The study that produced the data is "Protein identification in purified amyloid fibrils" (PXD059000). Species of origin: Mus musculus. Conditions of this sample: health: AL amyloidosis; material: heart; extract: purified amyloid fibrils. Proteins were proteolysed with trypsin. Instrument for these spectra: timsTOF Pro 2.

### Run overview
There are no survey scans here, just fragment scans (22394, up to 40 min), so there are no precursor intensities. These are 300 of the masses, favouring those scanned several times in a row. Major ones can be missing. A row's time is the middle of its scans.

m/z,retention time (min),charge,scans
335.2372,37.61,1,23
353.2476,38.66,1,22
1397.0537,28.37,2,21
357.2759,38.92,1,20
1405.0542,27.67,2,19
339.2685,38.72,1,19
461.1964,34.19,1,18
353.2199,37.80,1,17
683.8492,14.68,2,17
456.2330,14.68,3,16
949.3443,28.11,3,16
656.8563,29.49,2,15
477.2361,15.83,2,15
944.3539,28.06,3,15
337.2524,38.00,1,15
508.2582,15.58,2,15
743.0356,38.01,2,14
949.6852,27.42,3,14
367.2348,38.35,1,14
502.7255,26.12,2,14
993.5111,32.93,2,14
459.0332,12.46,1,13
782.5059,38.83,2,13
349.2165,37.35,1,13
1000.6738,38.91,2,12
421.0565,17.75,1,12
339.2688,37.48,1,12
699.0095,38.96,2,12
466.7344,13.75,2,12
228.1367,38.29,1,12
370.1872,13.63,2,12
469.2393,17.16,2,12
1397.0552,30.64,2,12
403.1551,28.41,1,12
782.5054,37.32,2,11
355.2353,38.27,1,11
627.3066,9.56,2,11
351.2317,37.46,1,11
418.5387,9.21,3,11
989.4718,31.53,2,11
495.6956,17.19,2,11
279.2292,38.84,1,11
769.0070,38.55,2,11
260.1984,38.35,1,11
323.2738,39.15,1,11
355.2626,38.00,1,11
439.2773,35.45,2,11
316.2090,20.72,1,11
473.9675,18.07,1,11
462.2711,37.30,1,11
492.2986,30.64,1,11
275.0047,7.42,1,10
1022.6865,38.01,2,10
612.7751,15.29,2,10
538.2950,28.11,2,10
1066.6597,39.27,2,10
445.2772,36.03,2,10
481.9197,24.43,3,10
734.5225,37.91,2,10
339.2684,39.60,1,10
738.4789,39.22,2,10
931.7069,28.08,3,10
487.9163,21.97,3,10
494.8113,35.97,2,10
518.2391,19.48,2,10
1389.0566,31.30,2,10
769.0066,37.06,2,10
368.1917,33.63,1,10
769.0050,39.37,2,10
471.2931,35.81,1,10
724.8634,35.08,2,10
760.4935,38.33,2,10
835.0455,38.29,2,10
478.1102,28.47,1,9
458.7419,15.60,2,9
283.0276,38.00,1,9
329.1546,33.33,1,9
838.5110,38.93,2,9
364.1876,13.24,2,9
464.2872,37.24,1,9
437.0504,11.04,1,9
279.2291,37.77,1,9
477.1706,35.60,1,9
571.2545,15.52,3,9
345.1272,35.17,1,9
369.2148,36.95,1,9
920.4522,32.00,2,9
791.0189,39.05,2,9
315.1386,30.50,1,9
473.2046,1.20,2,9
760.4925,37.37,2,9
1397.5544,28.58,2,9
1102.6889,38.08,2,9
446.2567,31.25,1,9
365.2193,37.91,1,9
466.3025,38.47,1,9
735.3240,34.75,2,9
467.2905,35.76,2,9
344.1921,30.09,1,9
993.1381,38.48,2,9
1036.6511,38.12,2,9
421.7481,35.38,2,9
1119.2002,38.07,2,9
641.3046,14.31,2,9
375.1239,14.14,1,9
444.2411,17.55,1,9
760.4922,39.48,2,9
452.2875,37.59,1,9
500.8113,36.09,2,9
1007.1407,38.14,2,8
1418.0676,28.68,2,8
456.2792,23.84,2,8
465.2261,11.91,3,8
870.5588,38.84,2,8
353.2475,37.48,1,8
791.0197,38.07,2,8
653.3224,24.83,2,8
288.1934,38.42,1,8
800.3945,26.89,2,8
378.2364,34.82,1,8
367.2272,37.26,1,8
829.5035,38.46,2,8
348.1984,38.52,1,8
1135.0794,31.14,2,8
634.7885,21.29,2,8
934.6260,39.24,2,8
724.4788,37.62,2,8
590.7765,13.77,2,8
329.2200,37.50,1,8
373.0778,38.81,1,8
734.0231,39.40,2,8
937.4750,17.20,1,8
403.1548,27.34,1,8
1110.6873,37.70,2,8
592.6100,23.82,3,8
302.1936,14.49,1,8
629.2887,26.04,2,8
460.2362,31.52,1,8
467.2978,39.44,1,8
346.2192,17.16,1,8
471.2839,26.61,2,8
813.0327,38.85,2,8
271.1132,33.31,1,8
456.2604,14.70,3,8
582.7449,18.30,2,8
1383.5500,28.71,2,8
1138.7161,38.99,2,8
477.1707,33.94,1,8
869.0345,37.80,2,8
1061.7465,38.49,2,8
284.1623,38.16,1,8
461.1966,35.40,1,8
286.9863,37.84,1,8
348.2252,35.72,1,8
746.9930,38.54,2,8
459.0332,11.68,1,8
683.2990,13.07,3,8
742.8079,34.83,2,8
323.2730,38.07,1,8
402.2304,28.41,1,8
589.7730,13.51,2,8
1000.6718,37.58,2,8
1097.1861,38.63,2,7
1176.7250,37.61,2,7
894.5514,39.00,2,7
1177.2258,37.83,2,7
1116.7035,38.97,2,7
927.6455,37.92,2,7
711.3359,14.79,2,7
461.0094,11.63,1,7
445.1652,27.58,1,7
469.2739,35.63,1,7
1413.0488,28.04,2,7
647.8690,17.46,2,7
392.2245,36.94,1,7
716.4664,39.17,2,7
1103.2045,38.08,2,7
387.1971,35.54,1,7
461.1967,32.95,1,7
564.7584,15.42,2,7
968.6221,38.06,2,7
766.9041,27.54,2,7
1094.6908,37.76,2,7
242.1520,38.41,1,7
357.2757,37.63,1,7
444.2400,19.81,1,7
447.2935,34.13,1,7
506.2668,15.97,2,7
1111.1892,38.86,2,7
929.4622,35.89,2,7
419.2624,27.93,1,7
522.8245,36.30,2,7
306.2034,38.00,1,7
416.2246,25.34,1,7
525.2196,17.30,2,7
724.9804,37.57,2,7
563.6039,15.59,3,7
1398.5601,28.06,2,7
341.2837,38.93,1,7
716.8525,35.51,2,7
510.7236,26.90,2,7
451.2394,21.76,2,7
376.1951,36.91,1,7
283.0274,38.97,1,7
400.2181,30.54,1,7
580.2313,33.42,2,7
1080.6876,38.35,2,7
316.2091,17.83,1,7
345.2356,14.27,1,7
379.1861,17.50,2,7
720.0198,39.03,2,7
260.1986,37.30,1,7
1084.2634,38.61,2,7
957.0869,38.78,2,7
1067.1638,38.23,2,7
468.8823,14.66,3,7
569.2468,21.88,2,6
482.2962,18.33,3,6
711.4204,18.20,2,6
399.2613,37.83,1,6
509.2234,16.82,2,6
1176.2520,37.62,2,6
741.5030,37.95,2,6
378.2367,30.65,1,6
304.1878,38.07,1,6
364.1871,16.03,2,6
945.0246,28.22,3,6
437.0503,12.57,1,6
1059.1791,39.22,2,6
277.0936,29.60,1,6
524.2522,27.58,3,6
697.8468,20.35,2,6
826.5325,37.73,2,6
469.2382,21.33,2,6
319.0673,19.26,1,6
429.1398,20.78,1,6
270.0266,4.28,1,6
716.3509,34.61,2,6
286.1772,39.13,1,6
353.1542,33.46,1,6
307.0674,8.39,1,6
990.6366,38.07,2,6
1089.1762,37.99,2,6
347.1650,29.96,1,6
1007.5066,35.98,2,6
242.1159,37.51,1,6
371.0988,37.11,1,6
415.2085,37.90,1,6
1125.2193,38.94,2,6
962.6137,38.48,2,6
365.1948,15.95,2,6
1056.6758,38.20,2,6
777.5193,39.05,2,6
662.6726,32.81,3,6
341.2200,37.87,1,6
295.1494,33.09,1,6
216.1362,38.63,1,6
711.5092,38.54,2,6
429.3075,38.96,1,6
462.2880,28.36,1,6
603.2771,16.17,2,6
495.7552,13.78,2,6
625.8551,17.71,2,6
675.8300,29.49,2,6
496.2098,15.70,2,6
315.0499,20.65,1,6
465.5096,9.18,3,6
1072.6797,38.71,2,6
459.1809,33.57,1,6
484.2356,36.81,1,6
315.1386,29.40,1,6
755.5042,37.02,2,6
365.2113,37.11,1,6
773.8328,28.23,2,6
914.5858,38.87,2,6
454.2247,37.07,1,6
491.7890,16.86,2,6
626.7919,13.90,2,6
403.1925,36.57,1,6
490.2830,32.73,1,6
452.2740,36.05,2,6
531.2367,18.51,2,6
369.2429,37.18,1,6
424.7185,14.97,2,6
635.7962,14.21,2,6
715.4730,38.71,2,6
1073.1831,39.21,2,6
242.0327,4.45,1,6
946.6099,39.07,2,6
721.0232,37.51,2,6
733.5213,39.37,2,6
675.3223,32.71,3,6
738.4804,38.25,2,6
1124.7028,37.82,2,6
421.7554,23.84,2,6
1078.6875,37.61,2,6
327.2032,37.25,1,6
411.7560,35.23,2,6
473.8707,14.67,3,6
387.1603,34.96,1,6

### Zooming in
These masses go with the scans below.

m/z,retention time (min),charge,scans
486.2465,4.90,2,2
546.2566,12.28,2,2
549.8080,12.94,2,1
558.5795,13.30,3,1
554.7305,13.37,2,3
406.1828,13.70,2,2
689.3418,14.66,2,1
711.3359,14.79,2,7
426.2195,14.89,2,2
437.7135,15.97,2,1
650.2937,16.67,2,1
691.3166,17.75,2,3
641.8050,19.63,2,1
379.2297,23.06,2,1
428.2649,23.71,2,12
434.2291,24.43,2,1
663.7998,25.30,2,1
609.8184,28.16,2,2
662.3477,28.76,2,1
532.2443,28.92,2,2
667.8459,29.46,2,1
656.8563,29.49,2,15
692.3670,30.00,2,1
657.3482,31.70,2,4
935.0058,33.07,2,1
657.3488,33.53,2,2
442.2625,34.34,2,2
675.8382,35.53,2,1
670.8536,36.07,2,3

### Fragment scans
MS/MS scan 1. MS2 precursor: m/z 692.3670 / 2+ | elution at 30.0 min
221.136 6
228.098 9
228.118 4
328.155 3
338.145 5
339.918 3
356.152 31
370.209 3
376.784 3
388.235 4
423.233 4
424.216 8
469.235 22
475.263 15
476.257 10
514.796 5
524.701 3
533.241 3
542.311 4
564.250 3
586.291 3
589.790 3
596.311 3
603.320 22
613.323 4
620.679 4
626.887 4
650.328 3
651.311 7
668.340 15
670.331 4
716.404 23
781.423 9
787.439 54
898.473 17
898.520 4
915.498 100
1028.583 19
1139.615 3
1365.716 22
Annotation:
388.235 → y3+
475.263 → y4+
603.320 → y5+
716.404 → y6+
787.439 → y7+
915.498 → y8+
1028.583 → y9+
514.796 → y9++
228.098 → b2+
356.152 → b3+
469.235 → b4+
668.340 → b6+
781.423 → b7+
586.291 → y5-NH3+
898.473 → y8-NH3+
1139.615 → y10-NH3+
338.145 → b3-H2O+
650.328 → b6-H2O+
651.311 → b6-NH3+
370.209 → internal QQI
Interpretation: (fo)-AQQIQALQSNVR
ID confidence: highly likely, 85%

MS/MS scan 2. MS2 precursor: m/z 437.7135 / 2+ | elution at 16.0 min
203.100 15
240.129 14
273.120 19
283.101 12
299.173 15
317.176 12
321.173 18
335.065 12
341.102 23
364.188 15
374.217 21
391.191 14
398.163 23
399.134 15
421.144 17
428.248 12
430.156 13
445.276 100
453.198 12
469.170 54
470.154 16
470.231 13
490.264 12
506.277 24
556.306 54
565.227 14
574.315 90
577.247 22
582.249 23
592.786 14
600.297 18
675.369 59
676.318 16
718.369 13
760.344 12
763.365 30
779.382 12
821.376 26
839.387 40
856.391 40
Annotation:
445.276 → y4+
574.315 → y5+
675.369 → y6+
430.156 → b4+
428.248 → y4-NH3+
556.306 → y5-H2O+
283.101 → b3-H2O+
469.170 → b5-H2O+
470.154 → b5-NH3+
582.249 → b6-H2O+
273.120 → a3+
299.173 → internal GLQ
Interpretation: (fo)-GNTEGLQK
ID confidence: less likely, 35%

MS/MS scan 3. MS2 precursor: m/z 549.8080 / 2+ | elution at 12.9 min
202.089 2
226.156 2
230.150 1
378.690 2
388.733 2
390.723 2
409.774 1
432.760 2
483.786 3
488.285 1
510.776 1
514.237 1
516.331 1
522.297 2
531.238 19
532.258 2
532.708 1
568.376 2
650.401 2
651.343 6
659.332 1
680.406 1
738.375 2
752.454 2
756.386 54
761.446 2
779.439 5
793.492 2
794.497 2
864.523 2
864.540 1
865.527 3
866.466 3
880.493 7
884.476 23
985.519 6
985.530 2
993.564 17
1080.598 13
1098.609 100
Annotation:
531.238 → y5+
659.332 → y6+
756.386 → y7+
378.690 → y7++
884.476 → y8+
985.530 → y9+
568.376 → b5+
793.492 → b7+
864.523 → b8+
432.760 → b8++
993.564 → b9+
738.375 → y7-H2O+
866.466 → y8-H2O+
388.733 → b7-NH3++
488.285 → b9-H2O++
1098.609 → p+
226.156 → internal KP
230.150 → internal TK
522.297 → internal PKPQA
651.343 → internal PKPQAE
Interpretation: LTKPKPQAES
ID confidence: almost certain, 99%

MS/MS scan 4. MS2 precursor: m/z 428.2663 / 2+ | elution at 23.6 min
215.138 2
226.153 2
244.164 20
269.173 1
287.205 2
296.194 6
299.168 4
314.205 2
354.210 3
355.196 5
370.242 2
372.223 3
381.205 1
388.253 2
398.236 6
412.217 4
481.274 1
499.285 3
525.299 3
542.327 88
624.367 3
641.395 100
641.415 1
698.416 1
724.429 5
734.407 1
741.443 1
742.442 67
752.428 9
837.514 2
Annotation:
244.164 → y2+
372.223 → y3+
542.327 → y5+
641.395 → y6+
742.442 → y7+
215.138 → b2+
314.205 → b3+
226.153 → y2-H2O+
354.210 → y3-H2O+
355.196 → y3-NH3+
412.217 → y4-NH3+
525.299 → y5-NH3+
624.367 → y6-NH3+
724.429 → y7-H2O+
296.194 → b3-H2O+
299.168 → internal LGQ
398.236 → internal VLGQ
Interpretation: LTVLGQPK
ID confidence: almost certain, 99%

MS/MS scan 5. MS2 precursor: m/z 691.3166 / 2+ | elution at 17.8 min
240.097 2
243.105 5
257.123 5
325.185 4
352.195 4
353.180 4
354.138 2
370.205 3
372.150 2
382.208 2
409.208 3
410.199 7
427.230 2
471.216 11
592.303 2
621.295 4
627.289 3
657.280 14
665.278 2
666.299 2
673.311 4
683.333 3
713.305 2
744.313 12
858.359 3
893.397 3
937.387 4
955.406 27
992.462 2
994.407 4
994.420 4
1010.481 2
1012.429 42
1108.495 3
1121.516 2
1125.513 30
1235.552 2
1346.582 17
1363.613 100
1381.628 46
Annotation:
243.105 → y2+
372.150 → y3+
471.216 → y4+
657.280 → y6+
744.313 → y7+
858.359 → y8+
955.406 → y9+
1012.429 → y10+
1125.513 → y11+
627.289 → y12++
257.123 → b2+
370.205 → b3+
427.230 → b4+
1010.481 → b10+
354.138 → y3-H2O+
937.387 → y9-H2O+
994.420 → y10-H2O+
1108.495 → y11-NH3+
1235.552 → y12-H2O+
240.097 → b2-NH3+
352.195 → b3-H2O+
353.180 → b3-NH3+
410.199 → b4-NH3+
621.295 → b6-NH3+
893.397 → b9-H2O+
992.462 → b10-H2O+
1121.516 → b11-H2O+
1381.628 → p+
382.208 → internal LGPN
Interpretation: QQLGPNSGEVESH
ID confidence: almost certain, 99%

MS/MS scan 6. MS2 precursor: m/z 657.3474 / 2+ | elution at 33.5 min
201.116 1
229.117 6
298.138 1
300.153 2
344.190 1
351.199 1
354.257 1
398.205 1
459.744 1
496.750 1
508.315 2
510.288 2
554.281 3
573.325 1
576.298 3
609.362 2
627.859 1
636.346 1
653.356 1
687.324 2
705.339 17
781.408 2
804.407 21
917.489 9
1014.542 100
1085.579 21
Annotation:
576.298 → y5+
705.339 → y6+
804.407 → y7+
917.489 → y8+
1014.542 → y9+
1085.579 → y10+
229.117 → b2+
300.153 → b3+
510.288 → b5+
609.362 → b6+
344.190 → y3-H2O+
687.324 → y6-H2O+
554.281 → internal PLVED
Interpretation: N(deam)LAPLVEDVQSK
ID confidence: almost certain, 98%

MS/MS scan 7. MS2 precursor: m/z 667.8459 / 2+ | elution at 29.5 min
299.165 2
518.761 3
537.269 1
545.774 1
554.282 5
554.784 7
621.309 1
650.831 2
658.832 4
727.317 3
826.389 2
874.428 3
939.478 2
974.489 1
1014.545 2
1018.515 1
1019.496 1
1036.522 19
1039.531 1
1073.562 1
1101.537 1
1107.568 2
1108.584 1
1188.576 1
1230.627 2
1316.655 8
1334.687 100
Annotation:
727.317 → y6+
826.389 → y7+
939.478 → y8+
1036.522 → y9+
518.761 → y9++
1107.568 → y10+
554.282 → y10++
299.165 → b3+
874.428 → b8+
1101.537 → b10+
1188.576 → b11+
1018.515 → y9-H2O+
1019.496 → y9-NH3+
545.774 → y10-NH3++
658.832 → p-H2O++
1334.687 → p+
554.784 → y10++ isotope
Interpretation: NLAPLVEDVQSK plus a sodium ion in place of a proton (+21.982 Da), site not determined
ID confidence: highly likely, 90%

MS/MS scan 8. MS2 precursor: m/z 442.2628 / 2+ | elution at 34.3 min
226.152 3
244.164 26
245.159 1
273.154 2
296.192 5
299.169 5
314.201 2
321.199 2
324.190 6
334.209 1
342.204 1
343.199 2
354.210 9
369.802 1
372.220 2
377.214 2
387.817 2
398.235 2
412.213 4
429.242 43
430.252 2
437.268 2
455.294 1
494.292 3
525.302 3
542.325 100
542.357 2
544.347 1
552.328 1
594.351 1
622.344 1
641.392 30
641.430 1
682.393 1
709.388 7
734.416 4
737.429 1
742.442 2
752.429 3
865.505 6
Against scan 4, the neutral mass is about 27.99 Da heavier. Shared peaks include scan 4's y2+, y3+, y5+, y6+ and y7+. Shifted by that mass: that scan's b3+ to 342.204.
Annotation:
244.164 → y2+
372.220 → y3+
429.242 → y4+
542.325 → y5+
641.392 → y6+
321.199 → y6++
742.442 → y7+
342.204 → b3+
226.152 → y2-H2O+
354.210 → y3-H2O+
412.213 → y4-NH3+
525.302 → y5-NH3+
324.190 → b3-H2O+
437.268 → b4-H2O+
494.292 → b5-H2O+
622.344 → b6-H2O+
314.201 → a3+
299.169 → internal LGQ
398.235 → internal VLGQ
Interpretation: (fo)-LTVLGQPK
ID confidence: highly likely, 85%

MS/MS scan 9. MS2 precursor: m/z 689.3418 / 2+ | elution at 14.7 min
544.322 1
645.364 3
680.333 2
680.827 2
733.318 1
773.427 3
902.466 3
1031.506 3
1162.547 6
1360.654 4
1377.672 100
Annotation:
544.322 → y4+
645.364 → y5+
773.427 → y6+
902.466 → y7+
1031.506 → y8+
1162.547 → y9+
733.318 → b6+
680.333 → p-H2O++
680.827 → p-NH3++
1377.672 → p+
Interpretation: SKMEEQTQQIR
ID confidence: almost certain, 99%

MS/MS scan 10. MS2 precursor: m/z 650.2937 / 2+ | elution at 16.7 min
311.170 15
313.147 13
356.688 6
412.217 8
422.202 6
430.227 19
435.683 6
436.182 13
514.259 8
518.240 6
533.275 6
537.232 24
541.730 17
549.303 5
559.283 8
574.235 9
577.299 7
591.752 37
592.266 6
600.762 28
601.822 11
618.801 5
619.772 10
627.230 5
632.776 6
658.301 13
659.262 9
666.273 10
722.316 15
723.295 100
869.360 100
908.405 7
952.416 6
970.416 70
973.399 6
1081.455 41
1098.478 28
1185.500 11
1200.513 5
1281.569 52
Annotation:
422.202 → y3+
537.232 → y4+
666.273 → y5+
723.295 → y6+
435.683 → y7++
1200.513 → y10+
600.762 → y10++
430.227 → b4+
577.299 → b5+
1081.455 → y9-H2O+
541.730 → y9-NH3++
591.752 → y10-H2O++
311.170 → b3-H2O+
412.217 → b4-H2O+
559.283 → b5-H2O+
549.303 → a5+
Interpretation: VTQTFGEN(deam)M(ox)QK
ID confidence: highly likely, 95%

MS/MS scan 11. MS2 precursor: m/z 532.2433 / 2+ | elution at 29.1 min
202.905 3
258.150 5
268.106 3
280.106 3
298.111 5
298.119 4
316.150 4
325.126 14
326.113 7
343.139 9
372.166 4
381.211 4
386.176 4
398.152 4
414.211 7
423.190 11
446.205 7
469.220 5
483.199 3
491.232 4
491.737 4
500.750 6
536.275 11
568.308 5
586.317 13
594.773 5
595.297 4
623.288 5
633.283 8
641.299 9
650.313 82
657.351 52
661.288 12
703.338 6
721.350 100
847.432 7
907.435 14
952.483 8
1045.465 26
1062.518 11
Annotation:
423.190 → y3+
536.275 → y4+
650.313 → y5+
721.350 → y6+
907.435 → y7+
343.139 → b2+
641.299 → b5+
258.150 → y2-H2O+
586.317 → y5-CH4SO+
633.283 → y5-NH3+
657.351 → y6-CH4SO+
703.338 → y6-H2O+
325.126 → b2-H2O+
326.113 → b2-NH3+
623.288 → b5-H2O+
386.176 → a3+
372.166 → internal WAN
446.205 → internal ANLM(ox)
Interpretation: (fo)-QWANLM(ox)EK
ID confidence: highly likely, 85%

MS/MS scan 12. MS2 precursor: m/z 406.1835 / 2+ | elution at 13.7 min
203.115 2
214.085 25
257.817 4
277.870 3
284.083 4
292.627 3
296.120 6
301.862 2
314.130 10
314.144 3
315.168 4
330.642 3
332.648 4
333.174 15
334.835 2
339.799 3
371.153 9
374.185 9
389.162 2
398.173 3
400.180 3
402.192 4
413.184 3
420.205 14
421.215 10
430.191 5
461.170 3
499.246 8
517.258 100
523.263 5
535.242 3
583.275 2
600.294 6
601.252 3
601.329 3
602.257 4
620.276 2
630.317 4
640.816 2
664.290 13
Annotation:
333.174 → y3+
420.205 → y4+
517.258 → y5+
664.290 → y6+
332.648 → y6++
402.192 → y4-H2O+
499.246 → y5-H2O+
600.294 → y6-CH4SO+
601.252 → b6-CH4SO+
374.185 → p-CH4SO++
296.120 → internal PSE-H2O
314.130 → internal PSE
371.153 → internal PSEG
Interpretation: FM(ox)PSEGK
ID confidence: almost certain, 98%

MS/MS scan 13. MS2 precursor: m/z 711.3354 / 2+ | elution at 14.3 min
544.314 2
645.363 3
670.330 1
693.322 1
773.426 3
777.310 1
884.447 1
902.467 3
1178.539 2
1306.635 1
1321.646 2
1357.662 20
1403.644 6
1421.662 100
Annotation:
544.314 → y4+
645.363 → y5+
773.426 → y6+
902.467 → y7+
1178.539 → y9+
1306.635 → y10+
777.310 → b6+
884.447 → y7-H2O+
1421.662 → p+
Interpretation: (fo)-SKM(ox)EEQTQQIR
ID confidence: about even, 40%

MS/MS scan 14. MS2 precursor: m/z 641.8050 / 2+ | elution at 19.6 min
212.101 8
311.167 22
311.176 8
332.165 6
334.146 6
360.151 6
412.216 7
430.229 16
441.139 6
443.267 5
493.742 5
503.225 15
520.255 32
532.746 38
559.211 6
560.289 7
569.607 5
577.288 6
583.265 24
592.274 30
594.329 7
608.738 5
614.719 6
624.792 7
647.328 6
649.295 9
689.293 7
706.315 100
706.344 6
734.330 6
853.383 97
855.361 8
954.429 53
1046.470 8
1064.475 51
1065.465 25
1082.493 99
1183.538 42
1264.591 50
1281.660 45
Against scan 10, this peptide measures about 16.98 Da lighter. The peaks in common include that scan's b4+ and b5+. Shifted by that mass, divided by the ion's charge: scan 10's y4+ to 520.255, y5+ to 649.295, y6+ to 706.315, y10+ to 1183.538, y10++ to 592.274.
Annotation:
520.255 → y4+
649.295 → y5+
706.315 → y6+
853.383 → y7+
954.429 → y8+
1082.493 → y9+
1183.538 → y10+
592.274 → y10++
430.229 → b4+
577.288 → b5+
503.225 → y4-NH3+
689.293 → y6-NH3+
1064.475 → y9-H2O+
1065.465 → y9-NH3+
532.746 → y9-H2O++
583.265 → y10-H2O++
311.167 → b3-H2O+
412.216 → b4-H2O+
Interpretation: VTQTFGENMQK
ID confidence: almost certain, 99%

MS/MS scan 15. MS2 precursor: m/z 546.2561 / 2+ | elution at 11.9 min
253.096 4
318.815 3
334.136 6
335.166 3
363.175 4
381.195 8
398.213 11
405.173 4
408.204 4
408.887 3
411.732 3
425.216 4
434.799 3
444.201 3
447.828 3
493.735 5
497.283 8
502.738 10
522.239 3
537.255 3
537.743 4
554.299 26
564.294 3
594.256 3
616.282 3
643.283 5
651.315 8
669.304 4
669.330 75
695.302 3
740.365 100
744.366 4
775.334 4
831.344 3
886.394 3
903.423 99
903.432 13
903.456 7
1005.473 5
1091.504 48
Annotation:
398.213 → y3+
497.283 → y4+
554.299 → y5+
669.330 → y6+
335.166 → y6++
740.365 → y7+
903.432 → y8+
502.738 → y9++
381.195 → y3-NH3+
651.315 → y6-H2O+
886.394 → y8-NH3+
493.735 → y9-H2O++
334.136 → b3-H2O+
405.173 → b4-H2O+
537.255 → p-H2O++
537.743 → p-NH3++
1091.504 → p+
Interpretation: STYADGVHNK
ID confidence: almost certain, 99%

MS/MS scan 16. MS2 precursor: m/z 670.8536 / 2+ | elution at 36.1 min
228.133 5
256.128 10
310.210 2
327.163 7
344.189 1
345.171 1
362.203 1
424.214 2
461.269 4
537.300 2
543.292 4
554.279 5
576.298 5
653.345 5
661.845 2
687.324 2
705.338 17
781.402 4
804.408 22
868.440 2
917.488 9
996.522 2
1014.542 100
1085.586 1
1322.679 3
Against scan 6, this peptide measures about 27.01 Da heavier. Shared peaks include scan 6's y5+, y6+, y7+, y8+, y9+ and y10+. Shifted by that mass: that scan's b2+ to 256.128, b3+ to 327.163, b5+ to 537.300.
Annotation:
362.203 → y3+
461.269 → y4+
576.298 → y5+
705.338 → y6+
804.408 → y7+
917.488 → y8+
1014.542 → y9+
1085.586 → y10+
543.292 → y10++
256.128 → b2+
327.163 → b3+
424.214 → b4+
537.300 → b5+
344.189 → y3-H2O+
345.171 → y3-NH3+
687.324 → y6-H2O+
996.522 → y9-H2O+
228.133 → a2+
661.845 → p-H2O++
310.210 → internal PLV
554.279 → internal PLVED
653.345 → internal PLVEDV
Interpretation: (fo)-NLAPLVEDVQSK
ID confidence: highly likely, 90%

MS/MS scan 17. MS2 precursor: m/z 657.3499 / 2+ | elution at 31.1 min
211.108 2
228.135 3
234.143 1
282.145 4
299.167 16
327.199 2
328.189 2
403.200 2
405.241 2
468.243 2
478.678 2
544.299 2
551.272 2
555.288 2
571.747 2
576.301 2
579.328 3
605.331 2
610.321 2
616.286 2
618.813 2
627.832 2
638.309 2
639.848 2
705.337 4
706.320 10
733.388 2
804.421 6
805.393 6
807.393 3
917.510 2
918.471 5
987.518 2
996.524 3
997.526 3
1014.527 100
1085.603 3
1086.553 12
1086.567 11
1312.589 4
Relative to scan 7, this peptide measures about 20.99 Da lighter. The peaks in common include that scan's b3+. Moved by the same mass: scan 7's y6+ to 706.320, y7+ to 805.393, y8+ to 918.471, y10+ to 1086.567.
Annotation:
234.143 → y2+
706.320 → y6+
805.393 → y7+
403.200 → y7++
918.471 → y8+
1086.567 → y10+
228.135 → b2+
299.167 → b3+
997.526 → y9-H2O+
211.108 → b2-NH3+
282.145 → b3-NH3+
Interpretation: NLAPLVEDVQ(deam)SK
ID confidence: more likely than not, 75%

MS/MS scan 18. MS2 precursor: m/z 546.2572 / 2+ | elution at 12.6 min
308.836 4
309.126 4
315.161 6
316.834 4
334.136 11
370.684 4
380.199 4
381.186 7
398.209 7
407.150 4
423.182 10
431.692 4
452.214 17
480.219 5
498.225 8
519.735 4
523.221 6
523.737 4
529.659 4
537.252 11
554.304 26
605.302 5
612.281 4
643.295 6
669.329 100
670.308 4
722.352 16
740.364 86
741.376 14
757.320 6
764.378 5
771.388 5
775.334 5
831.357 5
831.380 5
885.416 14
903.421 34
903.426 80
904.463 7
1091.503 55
Same precursor as scan 15. Recurring here: that scan's y3+, y5+, y6+, y7+ and y8+.
Annotation:
398.209 → y3+
554.304 → y5+
669.329 → y6+
740.364 → y7+
370.684 → y7++
903.426 → y8+
452.214 → y8++
423.182 → b4+
831.357 → b8+
380.199 → y3-H2O+
381.186 → y3-NH3+
722.352 → y7-H2O+
885.416 → y8-H2O+
334.136 → b3-H2O+
537.252 → p-H2O++
1091.503 → p+
407.150 → internal YADG
Interpretation: STYADGVHNK
ID confidence: almost certain, 99%

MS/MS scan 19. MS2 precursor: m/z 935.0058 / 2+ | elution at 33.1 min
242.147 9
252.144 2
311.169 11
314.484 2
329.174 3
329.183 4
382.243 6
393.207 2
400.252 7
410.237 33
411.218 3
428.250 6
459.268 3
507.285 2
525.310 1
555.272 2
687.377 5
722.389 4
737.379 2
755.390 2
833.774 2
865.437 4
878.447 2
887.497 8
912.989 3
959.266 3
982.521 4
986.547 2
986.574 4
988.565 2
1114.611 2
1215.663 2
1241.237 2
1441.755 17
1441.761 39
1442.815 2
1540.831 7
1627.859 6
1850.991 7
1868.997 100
Annotation:
459.268 → y4+
687.377 → y6+
887.497 → y8+
986.574 → y9+
1114.611 → y10+
1215.663 → y11+
1441.761 → y13+
1540.831 → y14+
1627.859 → y15+
242.147 → b2+
329.183 → b3+
428.250 → b4+
525.310 → b5+
755.390 → b7+
982.521 → b9+
311.169 → b3-H2O+
410.237 → b4-H2O+
411.218 → b4-NH3+
507.285 → b5-H2O+
737.379 → b7-H2O+
865.437 → b8-H2O+
400.252 → a4+
1868.997 → p+
Interpretation: LQSVPETQVSILDNGLR
ID confidence: almost certain, 99%

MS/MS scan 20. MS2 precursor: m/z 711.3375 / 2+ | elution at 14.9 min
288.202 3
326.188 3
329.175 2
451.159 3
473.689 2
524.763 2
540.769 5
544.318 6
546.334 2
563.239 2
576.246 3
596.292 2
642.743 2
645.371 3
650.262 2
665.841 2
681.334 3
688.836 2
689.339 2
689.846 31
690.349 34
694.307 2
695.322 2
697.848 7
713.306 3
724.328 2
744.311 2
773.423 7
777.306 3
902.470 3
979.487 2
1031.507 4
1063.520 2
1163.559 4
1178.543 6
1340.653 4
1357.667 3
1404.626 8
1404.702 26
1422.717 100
Annotation:
288.202 → y2+
544.318 → y4+
645.371 → y5+
773.423 → y6+
902.470 → y7+
1031.507 → y8+
1178.543 → y9+
777.306 → b6+
713.306 → b6-CH4SO+
Interpretation: (fo)-SKM(ox)EEQTQQIR
ID confidence: about even, 40%

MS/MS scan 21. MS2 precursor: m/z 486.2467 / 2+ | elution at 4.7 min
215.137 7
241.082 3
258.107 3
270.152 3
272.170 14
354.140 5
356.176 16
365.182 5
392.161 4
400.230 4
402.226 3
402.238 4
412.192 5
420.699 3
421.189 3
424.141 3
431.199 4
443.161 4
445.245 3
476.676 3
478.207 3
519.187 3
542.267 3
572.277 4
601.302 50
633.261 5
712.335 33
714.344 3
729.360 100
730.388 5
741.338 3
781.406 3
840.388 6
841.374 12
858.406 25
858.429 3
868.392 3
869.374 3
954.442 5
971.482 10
Annotation:
272.170 → y2+
400.230 → y3+
601.302 → y5+
729.360 → y6+
365.182 → y6++
858.406 → y7+
572.277 → b5+
712.335 → y6-NH3+
356.176 → y6-H2O++
840.388 → y7-H2O+
841.374 → y7-NH3+
420.699 → y7-H2O++
421.189 → y7-NH3++
215.137 → a2+
971.482 → p+
258.107 → internal EQ
Interpretation: LEQNSQPR
ID confidence: highly likely, 95%

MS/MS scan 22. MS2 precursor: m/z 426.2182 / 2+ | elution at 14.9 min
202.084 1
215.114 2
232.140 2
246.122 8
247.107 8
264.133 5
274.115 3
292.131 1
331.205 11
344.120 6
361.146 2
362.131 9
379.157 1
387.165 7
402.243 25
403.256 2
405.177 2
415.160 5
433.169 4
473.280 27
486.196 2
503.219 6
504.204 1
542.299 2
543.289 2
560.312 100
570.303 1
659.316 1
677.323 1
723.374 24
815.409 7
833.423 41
Annotation:
232.140 → y2+
331.205 → y3+
402.243 → y4+
473.280 → y5+
560.312 → y6+
723.374 → y7+
292.131 → b2+
379.157 → b3+
677.323 → b7+
215.114 → y2-NH3+
542.299 → y6-H2O+
543.289 → y6-NH3+
274.115 → b2-H2O+
361.146 → b3-H2O+
362.131 → b3-NH3+
433.169 → b4-NH3+
503.219 → b5-H2O+
504.204 → b5-NH3+
659.316 → b7-H2O+
264.133 → a2+
Interpretation: QYSAAVGR
ID confidence: almost certain, 99%

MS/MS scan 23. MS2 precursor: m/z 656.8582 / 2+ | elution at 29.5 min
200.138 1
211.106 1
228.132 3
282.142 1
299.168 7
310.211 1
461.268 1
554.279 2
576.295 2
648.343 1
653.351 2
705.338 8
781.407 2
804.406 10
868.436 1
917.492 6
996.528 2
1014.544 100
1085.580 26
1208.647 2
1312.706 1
Compared with scan 6, this peptide measures about 0.98 Da lighter. The peaks in common include scan 6's y5+, y6+, y7+, y8+, y9+ and y10+. Shifted by that mass: that scan's b2+ to 228.132, b3+ to 299.168.
Annotation:
461.268 → y4+
576.295 → y5+
705.338 → y6+
804.406 → y7+
917.492 → y8+
1014.544 → y9+
1085.580 → y10+
228.132 → b2+
299.168 → b3+
996.528 → y9-H2O+
211.106 → b2-NH3+
282.142 → b3-NH3+
200.138 → a2+
648.343 → p-NH3++
1312.706 → p+
310.211 → internal PLV
554.279 → internal PLVED
653.351 → internal PLVEDV
Interpretation: NLAPLVEDVQSK
ID confidence: almost certain, 99%

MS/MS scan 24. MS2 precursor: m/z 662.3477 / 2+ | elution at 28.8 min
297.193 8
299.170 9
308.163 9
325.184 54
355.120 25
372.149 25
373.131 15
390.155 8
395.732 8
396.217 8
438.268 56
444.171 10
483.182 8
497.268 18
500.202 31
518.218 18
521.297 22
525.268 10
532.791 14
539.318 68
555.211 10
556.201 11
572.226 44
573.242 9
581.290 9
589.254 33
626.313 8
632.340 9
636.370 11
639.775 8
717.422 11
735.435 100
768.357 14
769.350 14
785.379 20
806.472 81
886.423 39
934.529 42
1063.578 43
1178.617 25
Annotation:
390.155 → y3+
518.218 → y4+
589.254 → y5+
785.379 → y7+
886.423 → y8+
325.184 → b3+
438.268 → b4+
539.318 → b5+
636.370 → b6+
735.435 → b7+
806.472 → b8+
934.529 → b9+
1063.578 → b10+
372.149 → y3-H2O+
373.131 → y3-NH3+
500.202 → y4-H2O+
572.226 → y5-NH3+
768.357 → y7-NH3+
308.163 → b3-NH3+
521.297 → b5-H2O+
717.422 → b7-H2O+
297.193 → a3+
299.170 → internal VAQ
Interpretation: NPIITPVAQENQ
ID confidence: almost certain, 99%

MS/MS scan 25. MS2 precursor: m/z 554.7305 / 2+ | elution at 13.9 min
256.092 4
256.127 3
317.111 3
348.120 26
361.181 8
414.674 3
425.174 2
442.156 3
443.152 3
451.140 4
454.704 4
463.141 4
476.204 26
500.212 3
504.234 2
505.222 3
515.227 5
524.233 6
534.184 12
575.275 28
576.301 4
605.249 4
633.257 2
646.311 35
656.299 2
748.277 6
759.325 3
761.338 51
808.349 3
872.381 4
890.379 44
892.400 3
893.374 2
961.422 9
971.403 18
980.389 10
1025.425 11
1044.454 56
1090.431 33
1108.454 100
Annotation:
361.181 → y3+
476.204 → y4+
575.275 → y5+
646.311 → y6+
761.338 → y7+
890.379 → y8+
961.422 → y9+
348.120 → b3+
463.141 → b4+
534.184 → b5+
633.257 → b6+
748.277 → b7+
1108.454 → p+
Interpretation: M(ox)AEDAVDGER
ID confidence: almost certain, 99%

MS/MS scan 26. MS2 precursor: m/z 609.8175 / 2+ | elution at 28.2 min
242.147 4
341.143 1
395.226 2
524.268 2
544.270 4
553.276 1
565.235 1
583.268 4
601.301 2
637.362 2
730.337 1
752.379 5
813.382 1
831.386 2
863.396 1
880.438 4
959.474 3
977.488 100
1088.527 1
Annotation:
395.226 → y3+
524.268 → y4+
752.379 → y6+
880.438 → y7+
977.488 → y8+
553.276 → y9++
242.147 → b2+
959.474 → y8-H2O+
1088.527 → y9-NH3+
544.270 → y9-H2O++
601.301 → p-NH3++
341.143 → internal PQD
583.268 → internal PQDLE
730.337 → internal PQDLEF
Interpretation: LQPQDLEFTK
ID confidence: almost certain, 99%

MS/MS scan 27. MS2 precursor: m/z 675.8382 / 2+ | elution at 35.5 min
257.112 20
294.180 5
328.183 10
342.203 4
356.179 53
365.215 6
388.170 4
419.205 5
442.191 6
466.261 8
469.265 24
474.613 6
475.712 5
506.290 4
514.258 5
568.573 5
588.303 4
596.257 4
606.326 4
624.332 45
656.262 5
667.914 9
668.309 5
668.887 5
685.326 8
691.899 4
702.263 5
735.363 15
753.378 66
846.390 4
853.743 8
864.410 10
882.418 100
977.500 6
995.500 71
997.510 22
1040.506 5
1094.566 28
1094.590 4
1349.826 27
Annotation:
294.180 → y2+
365.215 → y3+
466.261 → y4+
624.332 → y6+
753.378 → y7+
882.418 → y8+
995.500 → y9+
1094.566 → y10+
257.112 → b2+
356.179 → b3+
469.265 → b4+
606.326 → y6-H2O+
735.363 → y7-H2O+
864.410 → y8-H2O+
977.500 → y9-H2O+
328.183 → a3+
342.203 → internal VLE
Interpretation: (fo)-EVVLEEGTTAFK
ID confidence: highly likely, 90%

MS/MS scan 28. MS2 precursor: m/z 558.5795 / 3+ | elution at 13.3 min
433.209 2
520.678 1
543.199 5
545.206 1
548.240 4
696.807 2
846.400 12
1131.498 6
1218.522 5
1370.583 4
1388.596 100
Annotation:
433.209 → y5+
548.240 → y6+
846.400 → y9+
1131.498 → y12+
1218.522 → y13+
1388.596 → y15+
1370.583 → y15-H2O+
543.199 → internal P(ox)GSP(ox)GD
Interpretation: DGIP(ox)GSP(ox)GDP(ox)GKDGGSGR
ID confidence: about even, 40%

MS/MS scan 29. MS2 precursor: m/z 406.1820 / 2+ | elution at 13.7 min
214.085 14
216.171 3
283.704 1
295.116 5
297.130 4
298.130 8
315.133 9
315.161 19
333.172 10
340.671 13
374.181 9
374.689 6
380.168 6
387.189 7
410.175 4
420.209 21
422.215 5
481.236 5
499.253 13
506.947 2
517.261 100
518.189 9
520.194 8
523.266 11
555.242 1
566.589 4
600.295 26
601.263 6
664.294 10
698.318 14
The same precursor as scan 12 and at about the same time. Recurring here: that scan's y3+, y4+, y5+ and y6+.
Annotation:
333.172 → y3+
420.209 → y4+
517.261 → y5+
664.294 → y6+
295.116 → b2+
315.161 → y3-H2O+
499.253 → y5-H2O+
600.295 → y6-CH4SO+
601.263 → b6-CH4SO+
Interpretation: FM(ox)PSEGK
ID confidence: highly likely, 95%

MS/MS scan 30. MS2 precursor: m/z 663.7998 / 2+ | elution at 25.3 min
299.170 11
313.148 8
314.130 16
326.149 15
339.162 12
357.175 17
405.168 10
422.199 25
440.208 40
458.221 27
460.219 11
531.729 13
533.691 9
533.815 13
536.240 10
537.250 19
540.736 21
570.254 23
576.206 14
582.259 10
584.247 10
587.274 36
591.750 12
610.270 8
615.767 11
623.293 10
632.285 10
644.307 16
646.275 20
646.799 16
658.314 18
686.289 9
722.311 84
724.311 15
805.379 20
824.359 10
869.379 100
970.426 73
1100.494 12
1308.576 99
Annotation:
422.199 → y3+
722.311 → y6+
869.379 → y7+
970.426 → y8+
357.175 → b3+
458.221 → b4+
658.314 → y6-CH4SO+
805.379 → y7-CH4SO+
540.736 → y9-H2O++
591.750 → y10-NH3++
339.162 → b3-H2O+
440.208 → b4-H2O+
587.274 → b5-H2O+
644.307 → b6-H2O+
Interpretation: (fo)-VTQTFGENM(ox)QK
ID confidence: highly likely, 90%

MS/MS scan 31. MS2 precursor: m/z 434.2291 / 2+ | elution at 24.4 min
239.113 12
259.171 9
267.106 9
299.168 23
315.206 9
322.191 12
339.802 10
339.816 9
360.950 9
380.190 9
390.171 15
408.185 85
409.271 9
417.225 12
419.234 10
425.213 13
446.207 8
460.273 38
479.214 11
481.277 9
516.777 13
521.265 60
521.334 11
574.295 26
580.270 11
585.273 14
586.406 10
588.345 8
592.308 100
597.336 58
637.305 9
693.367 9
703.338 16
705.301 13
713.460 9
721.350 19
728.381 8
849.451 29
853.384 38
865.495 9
Annotation:
460.273 → y4+
597.336 → y5+
299.168 → y5++
408.185 → b3+
521.265 → b4+
592.308 → b5+
721.350 → b6+
390.171 → b3-H2O+
574.295 → b5-H2O+
703.338 → b6-H2O+
380.190 → a3+
239.113 → internal EH-CO
267.106 → internal EH
Interpretation: (fo)-LEHLAEK
ID confidence: more likely than not, 75%

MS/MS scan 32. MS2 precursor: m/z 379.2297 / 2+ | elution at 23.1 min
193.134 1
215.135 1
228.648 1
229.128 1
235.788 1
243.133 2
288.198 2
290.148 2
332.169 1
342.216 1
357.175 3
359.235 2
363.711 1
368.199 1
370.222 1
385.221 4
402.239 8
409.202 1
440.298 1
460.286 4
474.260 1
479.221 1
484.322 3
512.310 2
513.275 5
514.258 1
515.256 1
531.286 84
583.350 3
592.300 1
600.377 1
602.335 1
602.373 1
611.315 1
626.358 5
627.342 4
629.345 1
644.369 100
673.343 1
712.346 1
Annotation:
359.235 → y3+
474.260 → y4+
531.286 → y5+
644.369 → y6+
512.310 → b5+
583.350 → b6+
229.128 → y2-NH3+
342.216 → y3-NH3+
513.275 → y5-H2O+
514.258 → y5-NH3+
626.358 → y6-H2O+
627.342 → y6-NH3+
370.222 → p-H2O++
357.175 → internal GDLA
Interpretation: LLGDLAR
ID confidence: almost certain, 99%

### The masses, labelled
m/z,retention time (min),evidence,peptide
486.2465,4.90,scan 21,LEQNSQPR
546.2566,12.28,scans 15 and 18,STYADGVHNK
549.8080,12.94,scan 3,LTKPKPQAES
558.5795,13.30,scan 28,DGIP(ox)GSP(ox)GDP(ox)GKDGGSGR (only a guess)
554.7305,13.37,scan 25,M(ox)AEDAVDGER
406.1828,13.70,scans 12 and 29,FM(ox)PSEGK
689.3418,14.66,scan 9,SKMEEQTQQIR
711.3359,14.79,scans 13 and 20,(fo)-SKM(ox)EEQTQQIR (only a guess)
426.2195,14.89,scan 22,QYSAAVGR
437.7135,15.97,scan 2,(fo)-GNTEGLQK (only a guess)
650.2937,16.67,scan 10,VTQTFGEN(deam)M(ox)QK
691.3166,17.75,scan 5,QQLGPNSGEVESH
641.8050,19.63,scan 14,VTQTFGENMQK
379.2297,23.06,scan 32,LLGDLAR
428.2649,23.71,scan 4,LTVLGQPK
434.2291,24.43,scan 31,(fo)-LEHLAEK (uncertain)
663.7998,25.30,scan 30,(fo)-VTQTFGENM(ox)QK
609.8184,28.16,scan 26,LQPQDLEFTK
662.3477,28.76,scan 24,NPIITPVAQENQ
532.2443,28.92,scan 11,(fo)-QWANLM(ox)EK
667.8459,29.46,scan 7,"NLAPLVEDVQSK and a sodium ion in place of a proton (+21.982 Da), position not fixed by the fragments"
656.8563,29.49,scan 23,NLAPLVEDVQSK
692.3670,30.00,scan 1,(fo)-AQQIQALQSNVR
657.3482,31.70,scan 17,NLAPLVEDVQ(deam)SK (uncertain)
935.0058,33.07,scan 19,LQSVPETQVSILDNGLR
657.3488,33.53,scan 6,N(deam)LAPLVEDVQSK
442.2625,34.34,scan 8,(fo)-LTVLGQPK
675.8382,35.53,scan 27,(fo)-EVVLEEGTTAFK
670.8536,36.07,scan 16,(fo)-NLAPLVEDVQSK